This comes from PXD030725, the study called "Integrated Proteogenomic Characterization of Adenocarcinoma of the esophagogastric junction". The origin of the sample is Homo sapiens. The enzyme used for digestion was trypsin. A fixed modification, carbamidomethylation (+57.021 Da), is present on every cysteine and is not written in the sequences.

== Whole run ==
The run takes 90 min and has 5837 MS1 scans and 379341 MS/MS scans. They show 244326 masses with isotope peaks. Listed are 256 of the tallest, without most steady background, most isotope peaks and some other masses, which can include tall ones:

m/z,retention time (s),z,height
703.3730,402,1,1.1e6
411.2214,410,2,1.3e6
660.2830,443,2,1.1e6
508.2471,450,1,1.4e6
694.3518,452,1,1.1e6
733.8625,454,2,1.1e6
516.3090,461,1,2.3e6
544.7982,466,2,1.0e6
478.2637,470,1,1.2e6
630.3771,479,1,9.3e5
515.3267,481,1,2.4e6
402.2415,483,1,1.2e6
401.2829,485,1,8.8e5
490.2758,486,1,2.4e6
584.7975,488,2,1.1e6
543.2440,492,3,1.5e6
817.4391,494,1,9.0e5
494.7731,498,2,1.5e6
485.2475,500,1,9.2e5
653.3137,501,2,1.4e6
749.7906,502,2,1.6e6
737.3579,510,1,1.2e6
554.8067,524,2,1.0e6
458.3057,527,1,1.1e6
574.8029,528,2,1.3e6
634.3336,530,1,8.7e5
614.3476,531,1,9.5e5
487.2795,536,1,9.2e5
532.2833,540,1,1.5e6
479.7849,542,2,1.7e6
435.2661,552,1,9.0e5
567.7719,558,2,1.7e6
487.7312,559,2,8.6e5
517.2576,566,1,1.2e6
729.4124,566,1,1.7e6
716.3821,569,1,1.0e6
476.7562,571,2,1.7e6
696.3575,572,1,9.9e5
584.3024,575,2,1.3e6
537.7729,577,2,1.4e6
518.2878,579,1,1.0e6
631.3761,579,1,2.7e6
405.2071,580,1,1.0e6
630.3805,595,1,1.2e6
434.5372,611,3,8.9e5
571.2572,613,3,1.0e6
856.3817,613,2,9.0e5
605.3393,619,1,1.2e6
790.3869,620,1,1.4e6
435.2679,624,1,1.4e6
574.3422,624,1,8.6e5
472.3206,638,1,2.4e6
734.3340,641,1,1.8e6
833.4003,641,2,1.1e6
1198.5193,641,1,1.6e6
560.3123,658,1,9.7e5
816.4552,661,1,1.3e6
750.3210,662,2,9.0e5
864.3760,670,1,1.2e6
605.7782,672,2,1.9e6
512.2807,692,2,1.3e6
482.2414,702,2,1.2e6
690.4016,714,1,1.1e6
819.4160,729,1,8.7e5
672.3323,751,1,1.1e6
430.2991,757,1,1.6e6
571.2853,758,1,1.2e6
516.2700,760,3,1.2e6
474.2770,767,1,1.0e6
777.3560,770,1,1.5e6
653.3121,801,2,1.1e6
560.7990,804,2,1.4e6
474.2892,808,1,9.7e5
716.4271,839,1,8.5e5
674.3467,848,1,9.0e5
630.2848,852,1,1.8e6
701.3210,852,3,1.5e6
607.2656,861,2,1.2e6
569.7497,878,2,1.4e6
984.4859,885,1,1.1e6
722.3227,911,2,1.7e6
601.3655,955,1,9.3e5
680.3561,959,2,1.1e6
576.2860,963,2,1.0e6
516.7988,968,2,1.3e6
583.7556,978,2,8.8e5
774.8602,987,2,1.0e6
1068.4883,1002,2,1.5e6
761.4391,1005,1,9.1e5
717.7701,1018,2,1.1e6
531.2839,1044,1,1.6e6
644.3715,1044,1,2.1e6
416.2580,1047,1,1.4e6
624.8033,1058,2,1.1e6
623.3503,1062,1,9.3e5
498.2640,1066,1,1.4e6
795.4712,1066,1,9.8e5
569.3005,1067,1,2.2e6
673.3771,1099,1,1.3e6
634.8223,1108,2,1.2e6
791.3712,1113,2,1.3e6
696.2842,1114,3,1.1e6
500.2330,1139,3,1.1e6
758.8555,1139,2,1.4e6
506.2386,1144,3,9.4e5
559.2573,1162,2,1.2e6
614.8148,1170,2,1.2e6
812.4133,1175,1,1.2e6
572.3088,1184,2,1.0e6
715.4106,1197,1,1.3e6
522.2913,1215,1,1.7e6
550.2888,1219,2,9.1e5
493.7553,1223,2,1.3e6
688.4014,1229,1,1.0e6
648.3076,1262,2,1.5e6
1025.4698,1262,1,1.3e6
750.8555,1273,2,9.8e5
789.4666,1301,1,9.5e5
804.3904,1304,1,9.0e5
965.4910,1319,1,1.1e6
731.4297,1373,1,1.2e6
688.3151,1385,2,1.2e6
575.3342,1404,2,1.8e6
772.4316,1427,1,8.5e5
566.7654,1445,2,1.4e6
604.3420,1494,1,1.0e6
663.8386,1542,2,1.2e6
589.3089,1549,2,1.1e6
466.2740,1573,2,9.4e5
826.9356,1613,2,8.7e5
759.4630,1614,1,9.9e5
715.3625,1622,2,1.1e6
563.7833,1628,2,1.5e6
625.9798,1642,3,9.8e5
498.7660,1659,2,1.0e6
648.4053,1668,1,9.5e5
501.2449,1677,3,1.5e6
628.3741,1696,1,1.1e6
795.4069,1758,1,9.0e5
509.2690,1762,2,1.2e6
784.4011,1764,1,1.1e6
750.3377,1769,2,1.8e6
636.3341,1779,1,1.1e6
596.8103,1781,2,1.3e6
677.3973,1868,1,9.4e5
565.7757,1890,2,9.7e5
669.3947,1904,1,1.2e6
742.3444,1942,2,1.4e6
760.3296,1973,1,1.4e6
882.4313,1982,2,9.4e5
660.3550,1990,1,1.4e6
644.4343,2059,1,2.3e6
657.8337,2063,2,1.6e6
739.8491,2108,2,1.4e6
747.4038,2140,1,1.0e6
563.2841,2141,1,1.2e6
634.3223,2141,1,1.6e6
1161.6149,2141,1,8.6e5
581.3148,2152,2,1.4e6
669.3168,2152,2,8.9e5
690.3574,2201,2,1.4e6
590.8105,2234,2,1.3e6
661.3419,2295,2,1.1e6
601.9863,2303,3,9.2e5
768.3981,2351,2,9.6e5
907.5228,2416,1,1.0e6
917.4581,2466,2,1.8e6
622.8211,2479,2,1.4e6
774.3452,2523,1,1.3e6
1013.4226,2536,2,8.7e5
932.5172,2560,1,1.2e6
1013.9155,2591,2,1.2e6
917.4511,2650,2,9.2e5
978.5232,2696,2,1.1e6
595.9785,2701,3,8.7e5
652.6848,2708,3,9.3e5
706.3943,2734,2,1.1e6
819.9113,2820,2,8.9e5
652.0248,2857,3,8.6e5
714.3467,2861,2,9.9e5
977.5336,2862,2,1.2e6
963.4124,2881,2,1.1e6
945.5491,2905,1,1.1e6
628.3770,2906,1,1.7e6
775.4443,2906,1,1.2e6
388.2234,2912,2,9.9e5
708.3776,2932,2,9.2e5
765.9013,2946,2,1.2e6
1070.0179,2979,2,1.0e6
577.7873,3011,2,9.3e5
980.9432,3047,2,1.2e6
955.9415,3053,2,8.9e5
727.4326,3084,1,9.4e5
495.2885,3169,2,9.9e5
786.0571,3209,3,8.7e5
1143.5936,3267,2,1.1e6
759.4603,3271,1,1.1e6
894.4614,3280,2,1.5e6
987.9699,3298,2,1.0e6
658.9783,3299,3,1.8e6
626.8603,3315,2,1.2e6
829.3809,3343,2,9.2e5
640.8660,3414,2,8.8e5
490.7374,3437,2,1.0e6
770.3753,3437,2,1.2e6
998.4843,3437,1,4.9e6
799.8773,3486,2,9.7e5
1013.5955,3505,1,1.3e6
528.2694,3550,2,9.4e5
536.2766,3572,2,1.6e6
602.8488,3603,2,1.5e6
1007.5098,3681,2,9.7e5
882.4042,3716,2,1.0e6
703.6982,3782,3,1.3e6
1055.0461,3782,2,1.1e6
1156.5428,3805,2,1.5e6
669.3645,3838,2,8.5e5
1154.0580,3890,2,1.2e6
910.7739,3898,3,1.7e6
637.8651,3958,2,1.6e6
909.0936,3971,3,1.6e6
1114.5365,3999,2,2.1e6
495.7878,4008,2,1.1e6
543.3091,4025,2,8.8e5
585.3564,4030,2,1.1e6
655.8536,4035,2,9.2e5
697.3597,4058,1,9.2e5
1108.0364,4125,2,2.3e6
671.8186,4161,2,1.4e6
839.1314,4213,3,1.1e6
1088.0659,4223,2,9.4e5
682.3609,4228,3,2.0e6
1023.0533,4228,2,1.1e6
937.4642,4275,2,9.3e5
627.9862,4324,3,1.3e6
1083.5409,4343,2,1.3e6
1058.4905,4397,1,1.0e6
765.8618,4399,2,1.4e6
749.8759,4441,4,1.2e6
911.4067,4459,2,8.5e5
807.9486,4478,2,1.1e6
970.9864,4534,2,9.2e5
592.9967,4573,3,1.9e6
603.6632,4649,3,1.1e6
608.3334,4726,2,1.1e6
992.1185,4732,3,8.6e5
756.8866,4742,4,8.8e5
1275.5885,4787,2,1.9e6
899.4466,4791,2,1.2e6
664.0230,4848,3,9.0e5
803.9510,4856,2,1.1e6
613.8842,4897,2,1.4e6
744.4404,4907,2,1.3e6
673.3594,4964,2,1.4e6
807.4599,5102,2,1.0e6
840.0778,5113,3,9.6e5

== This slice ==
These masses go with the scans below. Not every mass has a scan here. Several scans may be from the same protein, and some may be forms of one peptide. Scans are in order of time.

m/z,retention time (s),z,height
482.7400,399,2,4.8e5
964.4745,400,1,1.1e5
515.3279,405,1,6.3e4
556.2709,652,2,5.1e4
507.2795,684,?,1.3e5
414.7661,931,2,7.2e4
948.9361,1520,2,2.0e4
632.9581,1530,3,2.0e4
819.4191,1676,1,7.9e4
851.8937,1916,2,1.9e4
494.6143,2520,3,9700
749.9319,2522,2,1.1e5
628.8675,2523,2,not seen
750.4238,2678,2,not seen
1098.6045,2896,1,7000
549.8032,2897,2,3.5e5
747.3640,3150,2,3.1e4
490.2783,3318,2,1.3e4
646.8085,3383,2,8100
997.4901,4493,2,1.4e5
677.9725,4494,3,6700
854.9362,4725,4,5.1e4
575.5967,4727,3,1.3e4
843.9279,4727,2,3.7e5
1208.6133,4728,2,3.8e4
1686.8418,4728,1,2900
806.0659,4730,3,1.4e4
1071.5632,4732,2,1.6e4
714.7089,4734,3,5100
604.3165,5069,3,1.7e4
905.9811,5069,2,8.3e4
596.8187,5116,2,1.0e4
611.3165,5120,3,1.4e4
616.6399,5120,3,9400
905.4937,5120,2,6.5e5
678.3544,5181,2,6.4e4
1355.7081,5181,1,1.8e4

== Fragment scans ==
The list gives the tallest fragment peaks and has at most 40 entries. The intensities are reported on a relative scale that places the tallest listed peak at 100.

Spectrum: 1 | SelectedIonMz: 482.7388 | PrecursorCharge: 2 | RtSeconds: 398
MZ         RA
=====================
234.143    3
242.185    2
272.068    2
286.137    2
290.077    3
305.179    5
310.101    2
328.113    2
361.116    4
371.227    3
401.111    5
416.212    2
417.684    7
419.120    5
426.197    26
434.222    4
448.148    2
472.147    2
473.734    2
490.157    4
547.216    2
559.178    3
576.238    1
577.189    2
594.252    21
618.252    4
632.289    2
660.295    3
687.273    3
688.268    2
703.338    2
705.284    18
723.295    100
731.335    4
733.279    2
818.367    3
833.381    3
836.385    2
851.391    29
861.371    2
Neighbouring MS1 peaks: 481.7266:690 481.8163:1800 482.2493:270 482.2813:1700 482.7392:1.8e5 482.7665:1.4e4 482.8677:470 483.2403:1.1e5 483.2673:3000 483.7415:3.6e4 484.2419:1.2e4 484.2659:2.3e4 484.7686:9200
Candidate: LKECEASK
Match probability: 99%
Fragment annotation: 234.143: y2; 305.179: y3; 434.222: y4; 594.252: y5; 723.295: y6; 851.391: y7; 426.197: y7²⁺; 242.185: b2; 371.227: b3; 660.295: b5; 731.335: b6; 818.367: b7; 416.212: y4-H2O; 576.238: y5-H2O; 705.284: y6-H2O; 833.381: y7-H2O; 417.684: y7-NH3²⁺; 703.338: a6; 473.734: precursor-H2O²⁺; 272.068: int. EC-H2O; 290.077: int. EC; 361.116: int. CEA; 401.111: int. ECE-H2O; 419.120: int. ECE; 448.148: int. CEAS; 490.157: int. ECEA; 547.216: int. KECE

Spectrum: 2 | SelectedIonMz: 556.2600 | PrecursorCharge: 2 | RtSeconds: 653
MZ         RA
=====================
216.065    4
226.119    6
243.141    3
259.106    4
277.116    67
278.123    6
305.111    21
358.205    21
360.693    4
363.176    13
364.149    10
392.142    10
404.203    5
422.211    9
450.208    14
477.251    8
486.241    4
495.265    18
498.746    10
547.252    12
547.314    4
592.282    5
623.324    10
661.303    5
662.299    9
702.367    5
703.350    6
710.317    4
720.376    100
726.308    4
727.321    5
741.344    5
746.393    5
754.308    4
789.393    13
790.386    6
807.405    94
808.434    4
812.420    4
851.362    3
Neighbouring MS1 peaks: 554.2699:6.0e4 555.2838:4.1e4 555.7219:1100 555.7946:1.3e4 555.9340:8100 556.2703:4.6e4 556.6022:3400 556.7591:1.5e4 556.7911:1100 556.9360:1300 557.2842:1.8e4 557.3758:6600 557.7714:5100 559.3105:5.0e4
Candidate: [+26.0157]-DYSPQHPNK
Match probability: 50%
Fragment annotation: 358.205: y3; 495.265: y4; 623.324: y5; 720.376: y6; 360.693: y6²⁺; 807.405: y7; 404.203: y7²⁺; 305.111: b2; 392.142: b3; 754.308: b6; 851.362: b7; 243.141: y2-H2O; 477.251: y4-H2O; 703.350: y6-NH3; 789.393: y7-H2O; 790.386: y7-NH3; 277.116: a2; 364.149: a3; 547.252: precursor-H2O²⁺; 226.119: int. PQ; 363.176: int. PQH; 450.208: int. SPQH

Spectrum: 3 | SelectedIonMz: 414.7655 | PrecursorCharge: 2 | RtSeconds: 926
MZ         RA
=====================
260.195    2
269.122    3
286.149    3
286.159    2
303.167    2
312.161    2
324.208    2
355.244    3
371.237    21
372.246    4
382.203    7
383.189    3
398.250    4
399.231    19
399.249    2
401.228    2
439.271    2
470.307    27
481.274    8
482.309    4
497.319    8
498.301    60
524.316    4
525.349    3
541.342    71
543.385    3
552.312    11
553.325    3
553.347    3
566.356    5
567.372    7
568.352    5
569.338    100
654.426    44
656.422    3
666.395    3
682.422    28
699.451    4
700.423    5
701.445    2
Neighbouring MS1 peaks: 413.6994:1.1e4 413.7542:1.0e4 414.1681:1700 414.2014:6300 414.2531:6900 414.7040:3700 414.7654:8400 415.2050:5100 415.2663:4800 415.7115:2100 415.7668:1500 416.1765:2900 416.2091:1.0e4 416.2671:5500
Candidate: REIVALK
Match probability: 50%
Alternative assignments: RELVAIK (50%)
I/L variants: identical fragment masses.
Fragment annotation under the best match: 260.195: y2; 543.385: y5; 286.149: b2; 399.231: b3; 498.301: b4; 569.338: b5; 682.422: b6; 269.122: b2-NH3; 382.203: b3-NH3; 481.274: b4-NH3; 552.312: b5-NH3; 371.237: a3; 470.307: a4; 541.342: a5; 654.426: a6

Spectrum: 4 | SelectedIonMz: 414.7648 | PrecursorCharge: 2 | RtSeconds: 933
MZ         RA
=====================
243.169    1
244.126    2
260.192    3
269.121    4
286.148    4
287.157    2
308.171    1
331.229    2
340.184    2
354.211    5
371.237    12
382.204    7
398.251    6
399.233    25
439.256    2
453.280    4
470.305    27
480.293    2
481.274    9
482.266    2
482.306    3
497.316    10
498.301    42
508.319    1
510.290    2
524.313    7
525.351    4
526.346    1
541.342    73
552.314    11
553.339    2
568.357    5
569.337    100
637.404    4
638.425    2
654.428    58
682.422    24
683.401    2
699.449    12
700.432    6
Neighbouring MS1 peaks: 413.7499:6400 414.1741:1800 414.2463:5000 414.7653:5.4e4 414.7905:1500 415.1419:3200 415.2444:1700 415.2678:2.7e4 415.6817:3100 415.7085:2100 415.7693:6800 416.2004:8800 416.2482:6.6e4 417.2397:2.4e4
Candidate: REIVALK
Match probability: 45%
Alternative assignments: RELVAIK (45%)
I/L variants: identical fragment masses.
Fragment annotation under the best match: 260.192: y2; 331.229: y3; 286.148: b2; 399.233: b3; 498.301: b4; 569.337: b5; 682.422: b6; 243.169: y2-NH3; 526.346: y5-NH3; 269.121: b2-NH3; 382.204: b3-NH3; 480.293: b4-H2O; 481.274: b4-NH3; 552.314: b5-NH3; 371.237: a3; 470.305: a4; 541.342: a5; 654.428: a6

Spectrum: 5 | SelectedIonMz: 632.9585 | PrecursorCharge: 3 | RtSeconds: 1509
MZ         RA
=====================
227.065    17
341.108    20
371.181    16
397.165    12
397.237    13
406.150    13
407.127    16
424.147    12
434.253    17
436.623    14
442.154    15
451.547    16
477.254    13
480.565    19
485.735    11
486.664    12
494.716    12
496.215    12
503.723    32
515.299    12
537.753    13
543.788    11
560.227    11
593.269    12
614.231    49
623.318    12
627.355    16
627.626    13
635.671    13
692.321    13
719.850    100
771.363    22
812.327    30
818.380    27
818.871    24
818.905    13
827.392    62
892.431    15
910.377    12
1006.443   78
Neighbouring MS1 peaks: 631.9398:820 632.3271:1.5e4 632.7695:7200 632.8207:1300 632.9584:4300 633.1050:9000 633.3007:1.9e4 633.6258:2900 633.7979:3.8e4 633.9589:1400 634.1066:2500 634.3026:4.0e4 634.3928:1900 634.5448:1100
Candidate: DQNTPVVHPPPTPGSCGH
Match probability: 90%
Fragment annotation: 614.231: y6; 812.327: y8; 1006.443: y10; 503.723: y10²⁺; 719.850: y14²⁺; 827.392: y16²⁺; 494.716: y10-H2O²⁺; 818.380: y16-H2O²⁺; 818.871: y16-NH3²⁺; 227.065: b2-NH3; 341.108: b3-NH3; 442.154: b4-NH3; 485.735: b9-H2O²⁺; 627.355: int. PVVHPP

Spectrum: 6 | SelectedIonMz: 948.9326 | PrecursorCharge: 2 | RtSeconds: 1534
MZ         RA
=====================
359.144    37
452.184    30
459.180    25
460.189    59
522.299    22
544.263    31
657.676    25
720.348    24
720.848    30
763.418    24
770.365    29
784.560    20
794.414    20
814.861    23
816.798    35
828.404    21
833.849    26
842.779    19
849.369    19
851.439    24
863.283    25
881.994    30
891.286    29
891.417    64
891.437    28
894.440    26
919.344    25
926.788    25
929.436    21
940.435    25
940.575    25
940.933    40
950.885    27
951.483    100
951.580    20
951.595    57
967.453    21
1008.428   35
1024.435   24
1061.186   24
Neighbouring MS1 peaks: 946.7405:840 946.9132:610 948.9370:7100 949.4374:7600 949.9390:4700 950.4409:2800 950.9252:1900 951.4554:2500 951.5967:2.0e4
Candidate: DQNTPVVHPPPTPGSCGH
Match probability: 35%
Fragment annotation: 770.365: y15²⁺; 891.417: y17²⁺; 459.180: b4; 891.437: b8; 940.435: precursor-NH3²⁺; 940.933: precursor-NH3²⁺ isotope

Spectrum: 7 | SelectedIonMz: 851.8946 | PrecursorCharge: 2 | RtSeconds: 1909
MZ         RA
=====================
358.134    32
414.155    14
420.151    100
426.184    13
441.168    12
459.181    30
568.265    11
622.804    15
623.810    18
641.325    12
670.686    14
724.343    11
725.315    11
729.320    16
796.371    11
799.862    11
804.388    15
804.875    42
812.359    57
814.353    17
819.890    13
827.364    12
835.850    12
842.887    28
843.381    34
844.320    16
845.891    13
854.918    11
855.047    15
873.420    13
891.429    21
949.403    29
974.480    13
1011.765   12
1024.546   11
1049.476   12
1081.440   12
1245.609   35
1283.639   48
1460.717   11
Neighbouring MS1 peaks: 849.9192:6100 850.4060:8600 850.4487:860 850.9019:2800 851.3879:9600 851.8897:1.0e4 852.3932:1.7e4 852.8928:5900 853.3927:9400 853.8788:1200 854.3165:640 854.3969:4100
Relative to scan 5, this peptide measures about 194.08 Da lighter. Moved by the same mass, divided by the ion's charge: scan 5's y6 to 420.151 (y4 here), y10 to 812.359 (y8 here), y14²⁺ to 622.804 (y12²⁺ here).
Candidate: DQNTPVVHPPPTPGSC
Match probability: 90%
Fragment annotation: 420.151: y4; 812.359: y8; 949.403: y9; 622.804: y12²⁺; 358.134: b3; 459.181: b4; 891.429: b8; 1283.639: b12; 441.168: b4-H2O; 873.420: b8-H2O; 842.887: precursor-H2O²⁺; 843.381: precursor-NH3²⁺

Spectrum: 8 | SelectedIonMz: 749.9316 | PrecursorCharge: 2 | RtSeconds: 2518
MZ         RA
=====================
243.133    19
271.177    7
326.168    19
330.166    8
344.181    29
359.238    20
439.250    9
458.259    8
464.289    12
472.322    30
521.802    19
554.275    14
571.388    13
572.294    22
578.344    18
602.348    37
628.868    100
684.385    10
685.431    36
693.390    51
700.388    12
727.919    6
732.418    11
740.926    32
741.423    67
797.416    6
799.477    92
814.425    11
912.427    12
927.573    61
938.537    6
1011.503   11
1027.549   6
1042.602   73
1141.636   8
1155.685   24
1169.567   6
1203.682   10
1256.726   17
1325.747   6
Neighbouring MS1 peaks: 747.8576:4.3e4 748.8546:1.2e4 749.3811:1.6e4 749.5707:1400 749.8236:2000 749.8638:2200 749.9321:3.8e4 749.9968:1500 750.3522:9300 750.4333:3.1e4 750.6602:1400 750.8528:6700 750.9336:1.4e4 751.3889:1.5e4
Candidate: LETLDKNNVLAIR
Match probability: 99%
Fragment annotation: 359.238: y3; 472.322: y4; 571.388: y5; 685.431: y6; 799.477: y7; 927.573: y8; 464.289: y8²⁺; 1042.602: y9; 521.802: y9²⁺; 1155.685: y10; 578.344: y10²⁺; 1256.726: y11; 628.868: y11²⁺; 693.390: y12²⁺; 243.133: b2; 344.181: b3; 572.294: b5; 700.388: b6; 814.425: b7; 1027.549: b9; 271.177: y2-NH3; 684.385: y12-H2O²⁺; 326.168: b3-H2O; 439.250: b4-H2O; 554.275: b5-H2O; 797.416: b7-NH3; 740.926: precursor-H2O²⁺; 741.423: precursor-NH3²⁺; 330.166: int. TLD; 458.259: int. TLDK

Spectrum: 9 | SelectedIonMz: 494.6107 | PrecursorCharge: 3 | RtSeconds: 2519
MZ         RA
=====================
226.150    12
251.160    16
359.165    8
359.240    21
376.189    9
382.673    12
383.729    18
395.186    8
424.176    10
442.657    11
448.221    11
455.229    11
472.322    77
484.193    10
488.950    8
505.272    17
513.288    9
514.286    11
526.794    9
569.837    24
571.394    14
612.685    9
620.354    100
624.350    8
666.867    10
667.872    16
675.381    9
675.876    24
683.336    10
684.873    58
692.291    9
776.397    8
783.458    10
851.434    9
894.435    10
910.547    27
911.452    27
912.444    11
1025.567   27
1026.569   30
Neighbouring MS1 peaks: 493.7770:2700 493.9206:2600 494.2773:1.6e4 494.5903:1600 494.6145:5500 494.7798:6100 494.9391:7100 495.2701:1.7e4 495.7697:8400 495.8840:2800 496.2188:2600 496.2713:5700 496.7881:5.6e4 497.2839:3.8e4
Candidate: LETLDKN[-17.0265]NVLAIR
Match probability: 35%
Alternative assignments: LETLDKNN[-17.0265]VLAIR (35%)
The fragments leave the site open.
Fragment annotation under the best match: 359.240: y3; 472.322: y4; 571.394: y5; 910.547: y8; 1025.567: y9; 513.288: y9²⁺; 569.837: y10²⁺; 620.354: y11²⁺; 684.873: y12²⁺; 911.452: b8; 675.876: y12-H2O²⁺; 894.435: b8-NH3; 1026.569: y9 isotope

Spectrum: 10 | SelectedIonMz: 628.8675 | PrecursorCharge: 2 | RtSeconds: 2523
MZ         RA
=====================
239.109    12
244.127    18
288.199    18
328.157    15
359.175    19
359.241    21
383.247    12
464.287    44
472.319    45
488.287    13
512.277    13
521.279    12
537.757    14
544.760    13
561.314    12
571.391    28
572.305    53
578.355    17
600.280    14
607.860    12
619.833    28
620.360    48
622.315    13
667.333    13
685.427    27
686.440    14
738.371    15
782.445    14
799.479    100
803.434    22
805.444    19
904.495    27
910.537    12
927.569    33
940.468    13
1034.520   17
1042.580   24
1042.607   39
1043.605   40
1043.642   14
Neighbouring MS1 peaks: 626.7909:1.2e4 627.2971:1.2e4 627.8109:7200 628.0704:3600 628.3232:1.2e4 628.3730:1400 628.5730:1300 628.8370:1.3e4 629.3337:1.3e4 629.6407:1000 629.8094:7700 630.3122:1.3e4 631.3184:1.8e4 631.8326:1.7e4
Compared with scan 8, this peptide measures about 242.13 Da lighter. The peaks in common include that scan's y4, y5, y6, y7, y8, y8²⁺, y9 and y10²⁺. Shifted by that mass: scan 8's b7 to 572.305 (b5 here).
Candidate: TLDKNNVLAIR
Match probability: 99%
Fragment annotation: 288.199: y2; 359.241: y3; 472.319: y4; 571.391: y5; 685.427: y6; 799.479: y7; 927.569: y8; 464.287: y8²⁺; 1042.607: y9; 578.355: y10²⁺; 572.305: b5; 782.445: y7-NH3; 910.537: y8-NH3; 620.360: precursor-NH3²⁺; 244.127: int. DK; 1043.605: y9 isotope

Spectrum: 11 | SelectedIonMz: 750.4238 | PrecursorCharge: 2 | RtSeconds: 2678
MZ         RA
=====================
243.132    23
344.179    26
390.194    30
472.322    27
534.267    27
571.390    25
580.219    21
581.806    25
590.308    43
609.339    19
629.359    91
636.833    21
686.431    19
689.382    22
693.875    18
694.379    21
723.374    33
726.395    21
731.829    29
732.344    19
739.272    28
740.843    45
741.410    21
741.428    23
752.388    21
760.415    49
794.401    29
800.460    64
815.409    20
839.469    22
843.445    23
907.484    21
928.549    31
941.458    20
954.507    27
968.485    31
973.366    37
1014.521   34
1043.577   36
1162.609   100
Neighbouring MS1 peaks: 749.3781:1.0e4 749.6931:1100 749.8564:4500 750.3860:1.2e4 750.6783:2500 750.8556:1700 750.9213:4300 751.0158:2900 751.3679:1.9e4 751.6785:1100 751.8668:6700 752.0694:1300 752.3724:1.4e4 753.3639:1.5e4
Compared with scan 8, this peptide measures about 0.98 Da heavier. Shared peaks include scan 8's b2, b3, y4 and y5. Moved by the same mass, divided by the ion's charge: scan 8's b7 to 815.409, y7 to 800.460, y8 to 928.549, y9 to 1043.577, y11²⁺ to 629.359.
Candidate: LETLDKN[+0.9840]NVLAIR
Match probability: 85%
Alternative assignments: LETLDKNN[+0.9840]VLAIR (15%)
The fragments leave the site open.
Fragment annotation under the best match: 472.322: y4; 571.390: y5; 800.460: y7; 928.549: y8; 1043.577: y9; 629.359: y11²⁺; 693.875: y12²⁺; 243.132: b2; 344.179: b3; 815.409: b7; 741.410: precursor-H2O²⁺; 694.379: y12²⁺ isotope

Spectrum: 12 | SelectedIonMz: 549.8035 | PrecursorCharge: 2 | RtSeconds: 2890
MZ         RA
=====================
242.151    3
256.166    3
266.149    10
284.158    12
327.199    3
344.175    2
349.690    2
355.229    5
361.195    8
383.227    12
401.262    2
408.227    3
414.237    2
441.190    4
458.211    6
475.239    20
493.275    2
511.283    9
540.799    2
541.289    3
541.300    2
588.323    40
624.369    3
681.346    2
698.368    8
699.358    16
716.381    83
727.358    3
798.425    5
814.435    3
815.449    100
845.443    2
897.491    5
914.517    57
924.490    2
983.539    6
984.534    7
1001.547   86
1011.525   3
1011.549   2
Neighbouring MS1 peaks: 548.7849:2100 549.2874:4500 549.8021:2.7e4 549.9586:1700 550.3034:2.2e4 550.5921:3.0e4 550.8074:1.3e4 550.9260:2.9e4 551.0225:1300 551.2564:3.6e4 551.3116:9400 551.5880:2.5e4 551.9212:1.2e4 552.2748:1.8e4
Candidate: PSVVQLNWR
Match probability: 99%
Fragment annotation: 361.195: y2; 475.239: y3; 588.323: y4; 716.381: y5; 815.449: y6; 408.227: y6²⁺; 914.517: y7; 1001.547: y8; 284.158: b3; 383.227: b4; 511.283: b5; 624.369: b6; 924.490: b8; 458.211: y3-NH3; 699.358: y5-NH3; 798.425: y6-NH3; 897.491: y7-NH3; 983.539: y8-H2O; 266.149: b3-H2O; 493.275: b5-H2O; 256.166: a3; 355.229: a4; 540.799: precursor-H2O²⁺; 541.289: precursor-NH3²⁺; 327.199: int. VVQ; 541.300: precursor-H2O²⁺ isotope; 984.534: y8-H2O isotope

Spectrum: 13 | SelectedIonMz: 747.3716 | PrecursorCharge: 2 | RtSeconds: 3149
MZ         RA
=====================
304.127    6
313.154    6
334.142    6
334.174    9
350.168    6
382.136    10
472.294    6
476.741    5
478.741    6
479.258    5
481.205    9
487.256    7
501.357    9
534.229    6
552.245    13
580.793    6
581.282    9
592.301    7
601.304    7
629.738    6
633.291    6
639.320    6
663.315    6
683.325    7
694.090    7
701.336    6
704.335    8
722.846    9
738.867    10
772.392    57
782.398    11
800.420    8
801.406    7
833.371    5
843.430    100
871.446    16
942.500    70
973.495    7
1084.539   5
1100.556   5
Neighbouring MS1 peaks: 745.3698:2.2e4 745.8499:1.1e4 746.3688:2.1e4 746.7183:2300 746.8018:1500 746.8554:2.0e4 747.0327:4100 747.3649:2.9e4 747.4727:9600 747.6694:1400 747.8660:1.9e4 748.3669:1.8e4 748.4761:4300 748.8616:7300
Candidate: GLYW[+31.9898]VAPLNTDGR
Match probability: 40%
Fragment annotation: 772.392: y7; 843.430: y8; 942.500: y9; 580.793: y10²⁺; 334.174: b3; 552.245: b4; 534.229: b4-H2O; 704.335: b6-H2O; 738.867: precursor-NH3²⁺; 382.136: int. YW[+31.9898]; 481.205: int. YW[+31.9898]V

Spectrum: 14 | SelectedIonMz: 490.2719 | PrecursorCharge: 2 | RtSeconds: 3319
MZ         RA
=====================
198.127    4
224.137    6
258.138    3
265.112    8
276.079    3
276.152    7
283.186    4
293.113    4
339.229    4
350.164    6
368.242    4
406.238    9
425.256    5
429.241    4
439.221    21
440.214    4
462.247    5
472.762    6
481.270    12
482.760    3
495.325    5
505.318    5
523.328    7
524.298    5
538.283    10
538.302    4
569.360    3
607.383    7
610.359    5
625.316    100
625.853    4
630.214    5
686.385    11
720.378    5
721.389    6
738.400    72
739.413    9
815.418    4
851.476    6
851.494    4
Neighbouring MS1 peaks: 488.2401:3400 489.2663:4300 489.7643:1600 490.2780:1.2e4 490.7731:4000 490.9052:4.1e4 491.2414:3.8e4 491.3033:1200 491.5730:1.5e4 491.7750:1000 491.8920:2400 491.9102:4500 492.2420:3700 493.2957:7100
Candidate: QLISVYEK
Match probability: 99%
Fragment annotation: 276.152: y2; 439.221: y3; 538.283: y4; 625.316: y5; 738.400: y6; 851.494: y7; 721.389: y6-NH3; 224.137: b2-H2O; 523.328: b5-H2O; 524.298: b5-NH3; 686.385: b6-H2O; 815.418: b7-H2O; 481.270: precursor-H2O²⁺; 293.113: int. YE

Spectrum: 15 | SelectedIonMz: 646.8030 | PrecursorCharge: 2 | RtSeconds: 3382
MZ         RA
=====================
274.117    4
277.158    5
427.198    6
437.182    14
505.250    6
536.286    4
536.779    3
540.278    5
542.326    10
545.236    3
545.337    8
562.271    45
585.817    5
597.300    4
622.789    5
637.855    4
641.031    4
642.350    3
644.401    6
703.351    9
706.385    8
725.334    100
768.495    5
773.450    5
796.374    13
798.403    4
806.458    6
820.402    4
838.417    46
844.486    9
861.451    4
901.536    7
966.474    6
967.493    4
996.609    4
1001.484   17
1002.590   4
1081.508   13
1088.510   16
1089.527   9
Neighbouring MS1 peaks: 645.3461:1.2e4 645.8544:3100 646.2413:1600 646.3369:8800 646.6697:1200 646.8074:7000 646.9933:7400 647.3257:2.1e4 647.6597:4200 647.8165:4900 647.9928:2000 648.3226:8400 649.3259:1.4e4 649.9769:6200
Candidate: GFSYLYGAW[+15.9949]GR
Match probability: 70%
Fragment annotation: 505.250: y4; 562.271: y5; 725.334: y6; 838.417: y7; 1001.484: y8; 1088.510: y9; 274.117: b3-H2O; 437.182: b4-H2O

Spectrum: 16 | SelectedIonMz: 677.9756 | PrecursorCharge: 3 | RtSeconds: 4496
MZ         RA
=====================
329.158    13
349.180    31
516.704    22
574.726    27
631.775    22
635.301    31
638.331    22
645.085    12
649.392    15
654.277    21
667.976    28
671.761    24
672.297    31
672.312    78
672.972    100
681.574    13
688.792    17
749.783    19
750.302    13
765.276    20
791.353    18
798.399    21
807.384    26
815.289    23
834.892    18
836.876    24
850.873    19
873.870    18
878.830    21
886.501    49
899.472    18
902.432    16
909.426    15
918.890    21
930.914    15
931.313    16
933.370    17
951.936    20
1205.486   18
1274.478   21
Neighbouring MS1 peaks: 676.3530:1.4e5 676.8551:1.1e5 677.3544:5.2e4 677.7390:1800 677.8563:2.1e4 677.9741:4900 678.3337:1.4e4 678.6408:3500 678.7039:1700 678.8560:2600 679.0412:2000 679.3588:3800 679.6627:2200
Candidate: no peptide assigned

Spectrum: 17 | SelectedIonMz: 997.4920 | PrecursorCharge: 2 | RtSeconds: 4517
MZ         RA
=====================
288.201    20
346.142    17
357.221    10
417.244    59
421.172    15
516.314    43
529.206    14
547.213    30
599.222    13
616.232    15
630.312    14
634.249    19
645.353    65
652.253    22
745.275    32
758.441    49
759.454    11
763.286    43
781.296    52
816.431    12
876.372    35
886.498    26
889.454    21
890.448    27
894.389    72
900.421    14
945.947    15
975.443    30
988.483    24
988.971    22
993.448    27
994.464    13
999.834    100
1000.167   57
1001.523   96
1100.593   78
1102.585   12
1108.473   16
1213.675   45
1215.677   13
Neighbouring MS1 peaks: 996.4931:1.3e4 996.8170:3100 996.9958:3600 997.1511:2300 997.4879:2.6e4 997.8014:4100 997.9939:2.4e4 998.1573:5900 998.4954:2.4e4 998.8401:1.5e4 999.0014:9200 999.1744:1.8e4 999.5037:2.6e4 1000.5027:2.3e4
Candidate: ESFGGSSEIVDQLEVEIR
Match probability: 99%
Fragment annotation: 288.201: y2; 417.244: y3; 516.314: y4; 645.353: y5; 758.441: y6; 886.498: y7; 1001.523: y8; 1100.593: y9; 1213.675: y10; 889.454: y16²⁺; 421.172: b4; 652.253: b7; 781.296: b8; 894.389: b9; 993.448: b10; 1108.473: b11; 346.142: b3-H2O; 547.213: b6-H2O; 634.249: b7-H2O; 763.286: b8-H2O; 876.372: b9-H2O; 975.443: b10-H2O; 988.483: precursor-H2O²⁺; 988.971: precursor-NH3²⁺

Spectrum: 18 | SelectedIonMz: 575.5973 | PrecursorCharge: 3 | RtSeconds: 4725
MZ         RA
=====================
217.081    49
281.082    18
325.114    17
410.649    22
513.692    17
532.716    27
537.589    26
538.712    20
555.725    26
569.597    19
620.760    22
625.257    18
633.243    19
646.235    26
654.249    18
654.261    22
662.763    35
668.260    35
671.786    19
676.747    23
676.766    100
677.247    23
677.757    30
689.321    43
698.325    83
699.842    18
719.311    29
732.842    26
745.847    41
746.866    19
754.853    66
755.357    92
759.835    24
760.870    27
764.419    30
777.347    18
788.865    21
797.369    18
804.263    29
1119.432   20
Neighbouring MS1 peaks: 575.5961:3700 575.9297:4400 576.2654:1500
Candidate: unknown

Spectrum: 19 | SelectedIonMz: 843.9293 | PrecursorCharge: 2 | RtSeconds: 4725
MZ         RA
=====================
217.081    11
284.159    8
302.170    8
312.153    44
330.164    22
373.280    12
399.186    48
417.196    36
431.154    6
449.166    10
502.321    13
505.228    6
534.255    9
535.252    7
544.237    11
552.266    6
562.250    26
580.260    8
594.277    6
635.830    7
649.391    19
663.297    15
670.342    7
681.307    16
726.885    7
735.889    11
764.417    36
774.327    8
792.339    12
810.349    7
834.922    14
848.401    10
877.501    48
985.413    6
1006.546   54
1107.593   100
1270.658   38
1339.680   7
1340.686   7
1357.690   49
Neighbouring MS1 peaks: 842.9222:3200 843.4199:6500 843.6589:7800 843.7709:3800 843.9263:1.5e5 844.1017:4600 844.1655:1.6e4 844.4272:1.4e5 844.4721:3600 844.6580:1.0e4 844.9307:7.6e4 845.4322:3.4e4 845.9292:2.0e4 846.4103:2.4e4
Candidate: DTISYTELDFELIK
Match probability: 99%
Fragment annotation: 373.280: y3; 502.321: y4; 649.391: y5; 764.417: y6; 877.501: y7; 1006.546: y8; 1107.593: y9; 1270.658: y10; 635.830: y10²⁺; 1357.690: y11; 735.889: y12²⁺; 217.081: b2; 330.164: b3; 417.196: b4; 580.260: b5; 681.307: b6; 810.349: b7; 1339.680: y11-H2O; 670.342: y11-H2O²⁺; 726.885: y12-H2O²⁺; 312.153: b3-H2O; 399.186: b4-H2O; 562.250: b5-H2O; 663.297: b6-H2O; 792.339: b7-H2O; 302.170: a3; 552.266: a5; 834.922: precursor-H2O²⁺; 505.228: int. ELDF; 1340.686: y11-H2O isotope

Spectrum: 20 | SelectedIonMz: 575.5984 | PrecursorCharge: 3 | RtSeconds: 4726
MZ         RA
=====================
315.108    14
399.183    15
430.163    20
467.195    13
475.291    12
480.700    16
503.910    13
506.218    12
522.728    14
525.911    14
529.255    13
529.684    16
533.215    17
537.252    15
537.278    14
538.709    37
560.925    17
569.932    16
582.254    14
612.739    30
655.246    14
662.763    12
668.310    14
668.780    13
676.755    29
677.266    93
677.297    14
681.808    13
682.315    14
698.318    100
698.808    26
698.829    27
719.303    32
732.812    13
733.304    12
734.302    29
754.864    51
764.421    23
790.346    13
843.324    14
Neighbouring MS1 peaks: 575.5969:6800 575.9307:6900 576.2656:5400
Candidate: DTISYTELDFELIK + a calcium ion in place of two protons (+37.947 Da) (site open)
Match probability: 35%
Fragment annotation: 764.421: y6; 698.318: y11²⁺; 754.864: y12²⁺; 399.183: b4-H2O; 569.932: precursor-NH3³⁺

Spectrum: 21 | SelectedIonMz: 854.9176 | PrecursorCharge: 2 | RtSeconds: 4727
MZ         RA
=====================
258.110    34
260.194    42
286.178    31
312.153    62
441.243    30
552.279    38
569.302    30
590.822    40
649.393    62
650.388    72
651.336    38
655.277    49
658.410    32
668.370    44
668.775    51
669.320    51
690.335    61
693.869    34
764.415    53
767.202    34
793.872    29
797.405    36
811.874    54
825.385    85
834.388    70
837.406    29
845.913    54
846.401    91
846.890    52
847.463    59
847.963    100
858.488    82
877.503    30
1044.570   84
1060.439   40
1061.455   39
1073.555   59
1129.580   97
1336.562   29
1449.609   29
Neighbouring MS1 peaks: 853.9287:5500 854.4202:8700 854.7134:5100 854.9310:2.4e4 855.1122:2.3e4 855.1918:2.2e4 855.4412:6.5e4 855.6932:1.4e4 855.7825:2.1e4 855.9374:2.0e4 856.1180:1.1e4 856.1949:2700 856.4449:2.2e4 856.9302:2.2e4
Relative to scan 19, the neutral mass is about 21.98 Da heavier. The peaks in common include that scan's y5, y6 and y7. Moved by the same mass: scan 19's y9 to 1129.580.
Candidate: DTISYTELDFELIK, carrying a sodium ion in place of a proton (+21.982 Da) at an undetermined site
Match probability: 90%
Fragment annotation: 260.194: y2; 649.393: y5; 764.415: y6; 877.503: y7; 1129.580: y9; 690.335: y11²⁺; 797.405: y13²⁺; 1060.439: b9; 1336.562: b11; 312.153: b3-H2O; 845.913: precursor-H2O²⁺; 846.401: precursor-NH3²⁺

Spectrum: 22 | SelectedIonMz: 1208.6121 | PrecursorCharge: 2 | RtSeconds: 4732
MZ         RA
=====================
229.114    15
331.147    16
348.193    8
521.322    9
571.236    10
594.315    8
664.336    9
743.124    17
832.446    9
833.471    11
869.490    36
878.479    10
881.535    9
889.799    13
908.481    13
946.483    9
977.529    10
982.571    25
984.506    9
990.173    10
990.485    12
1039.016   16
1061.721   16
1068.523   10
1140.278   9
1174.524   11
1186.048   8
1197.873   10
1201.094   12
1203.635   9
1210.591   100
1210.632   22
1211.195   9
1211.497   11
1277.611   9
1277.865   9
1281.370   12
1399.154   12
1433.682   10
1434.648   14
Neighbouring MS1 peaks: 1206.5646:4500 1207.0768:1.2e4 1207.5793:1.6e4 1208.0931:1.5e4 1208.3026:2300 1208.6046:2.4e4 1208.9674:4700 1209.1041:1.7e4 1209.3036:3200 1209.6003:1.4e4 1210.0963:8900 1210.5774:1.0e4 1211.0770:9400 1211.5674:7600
Candidate: IDIMEKDTISYTELDFELIK
Match probability: 50%
Fragment annotation: 229.114: b2

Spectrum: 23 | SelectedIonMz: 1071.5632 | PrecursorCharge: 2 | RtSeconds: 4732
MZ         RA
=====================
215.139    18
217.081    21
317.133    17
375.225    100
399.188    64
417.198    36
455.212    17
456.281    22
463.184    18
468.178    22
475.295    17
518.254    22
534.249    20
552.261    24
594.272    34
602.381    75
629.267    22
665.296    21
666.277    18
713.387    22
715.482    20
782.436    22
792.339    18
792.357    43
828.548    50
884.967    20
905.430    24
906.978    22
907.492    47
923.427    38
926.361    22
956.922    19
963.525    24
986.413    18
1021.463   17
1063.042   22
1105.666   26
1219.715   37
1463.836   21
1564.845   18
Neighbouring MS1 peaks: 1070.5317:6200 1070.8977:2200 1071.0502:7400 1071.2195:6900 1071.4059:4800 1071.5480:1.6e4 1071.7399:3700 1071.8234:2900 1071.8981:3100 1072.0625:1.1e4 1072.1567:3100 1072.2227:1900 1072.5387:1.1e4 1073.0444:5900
Against scan 19, the neutral mass is about 455.27 Da heavier. The peaks in common include scan 19's b2 and b4. Moved by the same mass, divided by the ion's charge: that scan's y3 to 828.548 (y7 here), y12²⁺ to 963.525 (y16²⁺ here).
Candidate: DTISYTELDFELIKVEVK
Match probability: 90%
Fragment annotation: 375.225: y3; 602.381: y5; 715.482: y6; 828.548: y7; 1219.715: y10; 906.978: y15²⁺; 963.525: y16²⁺; 217.081: b2; 417.198: b4; 923.427: b8; 456.281: y4-H2O; 399.188: b4-H2O; 792.339: b7-H2O; 905.430: b8-H2O; 1063.042: precursor-NH3²⁺; 215.139: int. TI

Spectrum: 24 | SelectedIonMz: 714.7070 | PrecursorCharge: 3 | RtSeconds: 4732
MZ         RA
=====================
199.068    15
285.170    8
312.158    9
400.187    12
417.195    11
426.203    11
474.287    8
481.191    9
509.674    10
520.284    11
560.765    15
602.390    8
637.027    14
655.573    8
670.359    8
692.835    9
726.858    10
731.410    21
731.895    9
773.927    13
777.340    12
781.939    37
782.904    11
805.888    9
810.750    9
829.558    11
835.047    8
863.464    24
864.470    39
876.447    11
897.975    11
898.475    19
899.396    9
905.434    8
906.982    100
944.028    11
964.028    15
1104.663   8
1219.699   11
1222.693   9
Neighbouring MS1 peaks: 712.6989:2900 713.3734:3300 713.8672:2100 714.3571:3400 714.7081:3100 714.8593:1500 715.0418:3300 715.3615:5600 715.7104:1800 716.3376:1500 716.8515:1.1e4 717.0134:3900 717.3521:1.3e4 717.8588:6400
Same neutral mass as scan 23, at another charge and at about the same time. The peaks in common include scan 23's b4, y5, y10 and y15²⁺.
Candidate: DTISYTELDFELIKVEVK
Match probability: 90%
Fragment annotation: 474.287: y4; 602.390: y5; 1104.663: y9; 1219.699: y10; 731.410: y12²⁺; 781.939: y13²⁺; 863.464: y14²⁺; 906.982: y15²⁺; 417.195: b4; 897.975: y15-H2O²⁺; 898.475: y15-NH3²⁺; 199.068: b2-H2O; 312.158: b3-H2O; 905.434: b8-H2O; 481.191: int. SYTE

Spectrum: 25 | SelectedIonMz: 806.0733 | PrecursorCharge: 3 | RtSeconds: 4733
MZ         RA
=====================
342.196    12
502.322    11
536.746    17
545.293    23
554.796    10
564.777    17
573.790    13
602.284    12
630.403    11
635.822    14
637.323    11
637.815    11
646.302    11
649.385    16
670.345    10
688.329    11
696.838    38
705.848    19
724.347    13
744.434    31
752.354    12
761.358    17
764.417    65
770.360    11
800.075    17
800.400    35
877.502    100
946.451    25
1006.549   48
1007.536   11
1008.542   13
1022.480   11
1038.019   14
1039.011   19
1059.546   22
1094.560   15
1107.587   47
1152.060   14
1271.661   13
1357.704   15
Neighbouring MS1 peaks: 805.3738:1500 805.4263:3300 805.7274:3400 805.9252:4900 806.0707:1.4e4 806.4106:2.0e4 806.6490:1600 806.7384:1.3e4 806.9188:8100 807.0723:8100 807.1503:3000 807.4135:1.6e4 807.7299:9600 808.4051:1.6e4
Compared with scan 19, the neutral mass is about 729.35 Da heavier. Recurring here: that scan's y4, y5, y6, y7, y8, y9, y10²⁺ and y11. Moved by the same mass: scan 19's b2 to 946.451 (b8 here).
Candidate: IDIMEKDTISYTELDFELIK
Match probability: 99%
Fragment annotation: 502.322: y4; 649.385: y5; 764.417: y6; 877.502: y7; 1006.549: y8; 1107.587: y9; 635.822: y10²⁺; 1357.704: y11; 1038.019: y17²⁺; 1094.560: y18²⁺; 1152.060: y19²⁺; 342.196: b3; 602.284: b5; 946.451: b8; 1059.546: b9; 573.790: b10²⁺; 705.848: b12²⁺; 770.360: b13²⁺; 1022.480: b17²⁺; 545.293: y9-H2O²⁺; 670.345: y11-H2O²⁺; 564.777: b10-H2O²⁺; 696.838: b12-H2O²⁺; 761.358: b13-H2O²⁺; 800.075: precursor-H2O³⁺; 800.400: precursor-NH3³⁺

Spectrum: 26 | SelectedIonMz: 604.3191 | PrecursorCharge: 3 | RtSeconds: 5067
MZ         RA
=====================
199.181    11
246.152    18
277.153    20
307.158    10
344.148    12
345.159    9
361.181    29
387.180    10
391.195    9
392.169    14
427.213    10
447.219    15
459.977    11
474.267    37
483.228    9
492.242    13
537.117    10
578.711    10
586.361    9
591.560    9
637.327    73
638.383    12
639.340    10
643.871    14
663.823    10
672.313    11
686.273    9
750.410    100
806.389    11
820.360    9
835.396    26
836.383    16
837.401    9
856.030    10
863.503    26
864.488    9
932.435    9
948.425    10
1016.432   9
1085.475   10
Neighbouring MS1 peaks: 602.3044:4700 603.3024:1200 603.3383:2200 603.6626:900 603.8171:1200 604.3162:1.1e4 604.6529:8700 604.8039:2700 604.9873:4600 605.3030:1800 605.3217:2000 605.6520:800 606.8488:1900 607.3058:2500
Candidate: LYNTLDDLLLYIN[+0.9840]AR
Match probability: 98%
Fragment annotation: 246.152: y2; 361.181: y3; 474.267: y4; 637.327: y5; 750.410: y6; 863.503: y7; 277.153: b2; 391.195: b3; 492.242: b4

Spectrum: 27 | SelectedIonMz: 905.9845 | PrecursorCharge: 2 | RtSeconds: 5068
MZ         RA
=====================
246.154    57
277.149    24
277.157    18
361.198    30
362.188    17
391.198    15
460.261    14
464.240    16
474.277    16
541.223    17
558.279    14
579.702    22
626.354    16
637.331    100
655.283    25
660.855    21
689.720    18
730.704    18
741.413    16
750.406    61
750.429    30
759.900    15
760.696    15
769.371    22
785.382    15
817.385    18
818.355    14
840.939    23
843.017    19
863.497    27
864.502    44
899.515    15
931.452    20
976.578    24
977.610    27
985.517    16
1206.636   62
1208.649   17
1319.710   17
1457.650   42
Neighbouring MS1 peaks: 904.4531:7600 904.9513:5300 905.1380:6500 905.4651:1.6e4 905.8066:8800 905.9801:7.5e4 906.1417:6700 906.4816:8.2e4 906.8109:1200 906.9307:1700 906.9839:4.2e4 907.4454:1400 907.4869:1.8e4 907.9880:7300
The same neutral mass as scan 26, at another charge and at about the same time. The peaks in common include scan 26's b2, b3, y2, y5, y6 and y7.
Candidate: LYNTLDDLLLYIN[+0.9840]AR
Match probability: 99%
Fragment annotation: 246.154: y2; 637.331: y5; 750.406: y6; 863.497: y7; 976.578: y8; 1206.636: y10; 1319.710: y11; 277.157: b2; 391.198: b3; 840.939: y14-NH3²⁺; 817.385: b7-H2O; 818.355: b7-NH3; 931.452: b8-NH3

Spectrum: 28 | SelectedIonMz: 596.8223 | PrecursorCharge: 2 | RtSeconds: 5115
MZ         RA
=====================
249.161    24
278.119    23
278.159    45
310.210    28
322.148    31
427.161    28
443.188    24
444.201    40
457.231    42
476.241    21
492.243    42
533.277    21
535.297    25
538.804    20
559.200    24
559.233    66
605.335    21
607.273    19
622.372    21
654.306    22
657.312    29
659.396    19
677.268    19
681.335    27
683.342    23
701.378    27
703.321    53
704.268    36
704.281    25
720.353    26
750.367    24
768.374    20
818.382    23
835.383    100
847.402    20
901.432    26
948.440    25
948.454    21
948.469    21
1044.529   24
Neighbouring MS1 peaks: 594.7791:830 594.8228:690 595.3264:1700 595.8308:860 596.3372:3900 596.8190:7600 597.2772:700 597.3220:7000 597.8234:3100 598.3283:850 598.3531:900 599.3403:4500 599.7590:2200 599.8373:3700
Candidate: LYNTLDDLLL
Match probability: 98%
Fragment annotation: 492.243: b4; 605.335: b5; 720.353: b6; 835.383: b7; 948.469: b8; 703.321: b6-NH3; 1044.529: b9-NH3; 249.161: a2; 457.231: int. LDDL

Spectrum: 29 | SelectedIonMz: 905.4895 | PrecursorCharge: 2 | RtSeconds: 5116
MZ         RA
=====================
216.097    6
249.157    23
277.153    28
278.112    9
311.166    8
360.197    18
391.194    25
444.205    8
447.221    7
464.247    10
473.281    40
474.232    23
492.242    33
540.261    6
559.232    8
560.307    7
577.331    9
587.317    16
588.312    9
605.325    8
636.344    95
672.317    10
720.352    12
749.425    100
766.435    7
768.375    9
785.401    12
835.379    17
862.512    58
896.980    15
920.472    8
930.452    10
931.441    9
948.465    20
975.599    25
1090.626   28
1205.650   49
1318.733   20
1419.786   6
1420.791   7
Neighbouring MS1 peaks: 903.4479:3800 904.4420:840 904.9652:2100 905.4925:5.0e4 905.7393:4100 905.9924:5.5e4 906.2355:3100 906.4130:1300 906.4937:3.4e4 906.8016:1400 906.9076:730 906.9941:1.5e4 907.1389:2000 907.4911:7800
Relative to scan 26, this peptide measures about 0.97 Da lighter. Shared peaks include that scan's b2, b3 and b4. Shifted by that mass: scan 26's y5 to 636.344, y6 to 749.425, y7 to 862.512.
Candidate: LYNTLDDLLLYINAR
Match probability: 99%
Fragment annotation: 360.197: y3; 473.281: y4; 636.344: y5; 749.425: y6; 862.512: y7; 975.599: y8; 1090.626: y9; 1205.650: y10; 1318.733: y11; 1419.786: y12; 277.153: b2; 391.194: b3; 492.242: b4; 605.325: b5; 720.352: b6; 835.379: b7; 948.465: b8; 474.232: b4-H2O; 587.317: b5-H2O; 930.452: b8-H2O; 931.441: b8-NH3; 249.157: a2; 464.247: a4; 577.331: a5; 920.472: a8; 896.980: precursor-NH3²⁺; 216.097: int. NT; 278.112: int. YN; 444.205: int. NTLD; 1420.791: y12 isotope

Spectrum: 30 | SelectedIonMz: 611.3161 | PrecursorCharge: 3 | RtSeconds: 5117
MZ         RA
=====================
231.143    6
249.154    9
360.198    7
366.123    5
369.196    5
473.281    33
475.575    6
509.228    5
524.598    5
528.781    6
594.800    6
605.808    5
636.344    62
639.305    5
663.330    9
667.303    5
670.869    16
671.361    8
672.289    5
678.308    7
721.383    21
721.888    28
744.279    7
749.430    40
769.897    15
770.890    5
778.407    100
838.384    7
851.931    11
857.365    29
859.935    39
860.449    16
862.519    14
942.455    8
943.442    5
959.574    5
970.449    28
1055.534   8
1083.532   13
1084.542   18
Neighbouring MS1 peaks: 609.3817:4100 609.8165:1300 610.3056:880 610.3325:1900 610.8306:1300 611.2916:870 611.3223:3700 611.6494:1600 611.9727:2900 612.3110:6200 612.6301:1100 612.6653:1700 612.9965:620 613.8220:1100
Relative to scan 29, this peptide measures about 21.96 Da heavier. The peaks in common include scan 29's y3, y4, y5, y6 and y7. Moved by the same mass: scan 29's b8 to 970.449.
Candidate: LYNTLDDLLLYINAR + a sodium ion in place of a proton (+21.982 Da) (site open)
Match probability: 90%
Fragment annotation: 360.198: y3; 473.281: y4; 636.344: y5; 749.430: y6; 862.519: y7; 670.869: y11²⁺; 721.383: y12²⁺; 778.407: y13²⁺; 859.935: y14²⁺; 857.365: b7; 970.449: b8; 1083.532: b9; 605.808: y10-NH3²⁺; 769.897: y13-NH3²⁺; 942.455: a8; 1055.534: a9; 721.888: y12²⁺ isotope; 1084.542: b9 isotope

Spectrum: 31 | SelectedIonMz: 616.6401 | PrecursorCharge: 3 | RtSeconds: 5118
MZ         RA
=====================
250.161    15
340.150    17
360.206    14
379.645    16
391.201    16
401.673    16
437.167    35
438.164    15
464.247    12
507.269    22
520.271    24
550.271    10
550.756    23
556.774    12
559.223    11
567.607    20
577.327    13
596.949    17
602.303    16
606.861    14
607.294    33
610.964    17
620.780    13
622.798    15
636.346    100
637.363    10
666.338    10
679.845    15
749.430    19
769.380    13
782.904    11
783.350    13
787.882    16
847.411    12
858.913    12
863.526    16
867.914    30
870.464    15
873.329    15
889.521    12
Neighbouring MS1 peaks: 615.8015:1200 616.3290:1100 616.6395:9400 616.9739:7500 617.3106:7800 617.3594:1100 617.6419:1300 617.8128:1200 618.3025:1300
Candidate: LYNTLDDLLLYINAR, carrying a calcium ion in place of two protons (+37.947 Da) at an undetermined site
Match probability: 40%
Fragment annotation: 360.206: y3; 636.346: y5; 749.430: y6; 867.914: y14²⁺; 391.201: b3; 873.329: b7; 858.913: y14-H2O²⁺; 610.964: precursor-NH3³⁺

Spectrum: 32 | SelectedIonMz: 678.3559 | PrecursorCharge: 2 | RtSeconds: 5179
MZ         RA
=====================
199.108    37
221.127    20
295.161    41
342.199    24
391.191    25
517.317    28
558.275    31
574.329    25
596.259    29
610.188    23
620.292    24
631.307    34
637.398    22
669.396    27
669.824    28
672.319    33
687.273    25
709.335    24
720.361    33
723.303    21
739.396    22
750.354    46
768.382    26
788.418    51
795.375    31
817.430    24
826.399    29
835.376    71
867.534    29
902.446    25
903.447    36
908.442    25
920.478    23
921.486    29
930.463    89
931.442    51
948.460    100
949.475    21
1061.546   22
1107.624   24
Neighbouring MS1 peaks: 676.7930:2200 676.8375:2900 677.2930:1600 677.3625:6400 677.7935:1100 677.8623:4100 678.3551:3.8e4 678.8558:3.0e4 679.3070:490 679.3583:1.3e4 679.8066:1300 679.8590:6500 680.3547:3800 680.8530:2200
Relative to scan 28, this peptide measures about 163.07 Da heavier. Shared peaks include that scan's b6, b7 and b8.
Candidate: LYNTLDDLLLY
Match probability: 99%
Fragment annotation: 295.161: y2; 391.191: b3; 720.361: b6; 835.376: b7; 948.460: b8; 1061.546: b9; 930.463: b8-H2O; 931.442: b8-NH3; 342.199: int. DLL

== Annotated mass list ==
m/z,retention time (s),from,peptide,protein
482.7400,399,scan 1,LKECEASK,OLFM4
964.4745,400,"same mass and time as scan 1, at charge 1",LKECEASK,OLFM4
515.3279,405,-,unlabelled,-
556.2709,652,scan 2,[+26.0157]-DYSPQHPNK (uncertain),"OLFM4, if the peptide is right"
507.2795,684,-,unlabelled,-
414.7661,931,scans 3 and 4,REIVALK (I or L uncertain),OLFM4 (or a close relative)
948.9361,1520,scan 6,DQNTPVVHPPPTPGSCGH (only a guess),"OLFM4, if the peptide is right"
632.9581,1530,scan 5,DQNTPVVHPPPTPGSCGH,OLFM4
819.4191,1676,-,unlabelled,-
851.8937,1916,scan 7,DQNTPVVHPPPTPGSC,OLFM4
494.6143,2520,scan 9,LETLDKN[-17.0265]NVLAIR (only a guess),"OLFM4, if the peptide is right"
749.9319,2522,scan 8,LETLDKNNVLAIR,OLFM4
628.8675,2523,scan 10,TLDKNNVLAIR,OLFM4
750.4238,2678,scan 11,LETLDKN[+0.9840]NVLAIR (site uncertain),OLFM4
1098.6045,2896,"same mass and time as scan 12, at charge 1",PSVVQLNWR,OLFM4
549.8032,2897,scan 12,PSVVQLNWR,OLFM4
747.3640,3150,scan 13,GLYW[+31.9898]VAPLNTDGR (only a guess),"OLFM4, if the peptide is right"
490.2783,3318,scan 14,QLISVYEK,OLFM4
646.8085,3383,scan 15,GFSYLYGAW[+15.9949]GR (uncertain),"OLFM4, if the peptide is right"
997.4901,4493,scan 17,ESFGGSSEIVDQLEVEIR,OLFM4
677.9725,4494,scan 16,unlabelled,-
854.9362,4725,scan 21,DTISYTELDFELIK with a sodium ion in place of a proton (+21.982 Da); the site is not settled,OLFM4
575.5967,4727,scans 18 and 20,"DTISYTELDFELIK and a calcium ion in place of two protons (+37.947 Da), position not fixed by the fragments (only a guess)","OLFM4, if the peptide is right"
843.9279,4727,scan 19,DTISYTELDFELIK,OLFM4
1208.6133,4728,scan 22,IDIMEKDTISYTELDFELIK (uncertain),"OLFM4, if the peptide is right"
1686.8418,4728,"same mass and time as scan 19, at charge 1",DTISYTELDFELIK,OLFM4
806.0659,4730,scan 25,IDIMEKDTISYTELDFELIK,OLFM4
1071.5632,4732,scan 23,DTISYTELDFELIKVEVK,OLFM4
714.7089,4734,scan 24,DTISYTELDFELIKVEVK,OLFM4
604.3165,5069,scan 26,LYNTLDDLLLYIN[+0.9840]AR,OLFM4
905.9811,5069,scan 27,LYNTLDDLLLYIN[+0.9840]AR,OLFM4
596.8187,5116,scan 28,LYNTLDDLLL,OLFM4
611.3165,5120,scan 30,"LYNTLDDLLLYINAR and a sodium ion in place of a proton (+21.982 Da), position not fixed by the fragments",OLFM4
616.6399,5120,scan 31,"LYNTLDDLLLYINAR and a calcium ion in place of two protons (+37.947 Da), position not fixed by the fragments (only a guess)","OLFM4, if the peptide is right"
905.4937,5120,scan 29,LYNTLDDLLLYINAR,OLFM4
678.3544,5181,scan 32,LYNTLDDLLLY,OLFM4
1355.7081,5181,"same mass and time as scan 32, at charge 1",LYNTLDDLLLY,OLFM4

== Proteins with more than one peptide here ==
- Scans 1, 3, 4, 5, 7, 8, 10, 11, 12, 14, 17, 19, 21, 23, 24, 25, 26, 27, 28, 29, 30 and 32: 15 peptides of Olfactomedin-4 (OLFM4, Q6UX06). These scans cover residues 125-132, 141-164, 175-192, 201-220, 223-248, 257-265 and 305-319 of its 510 residues. 1 of the peptides could also come from a close relative. Scans 2, 6, 9, 13, 15, 20, 22 and 31 may belong here too.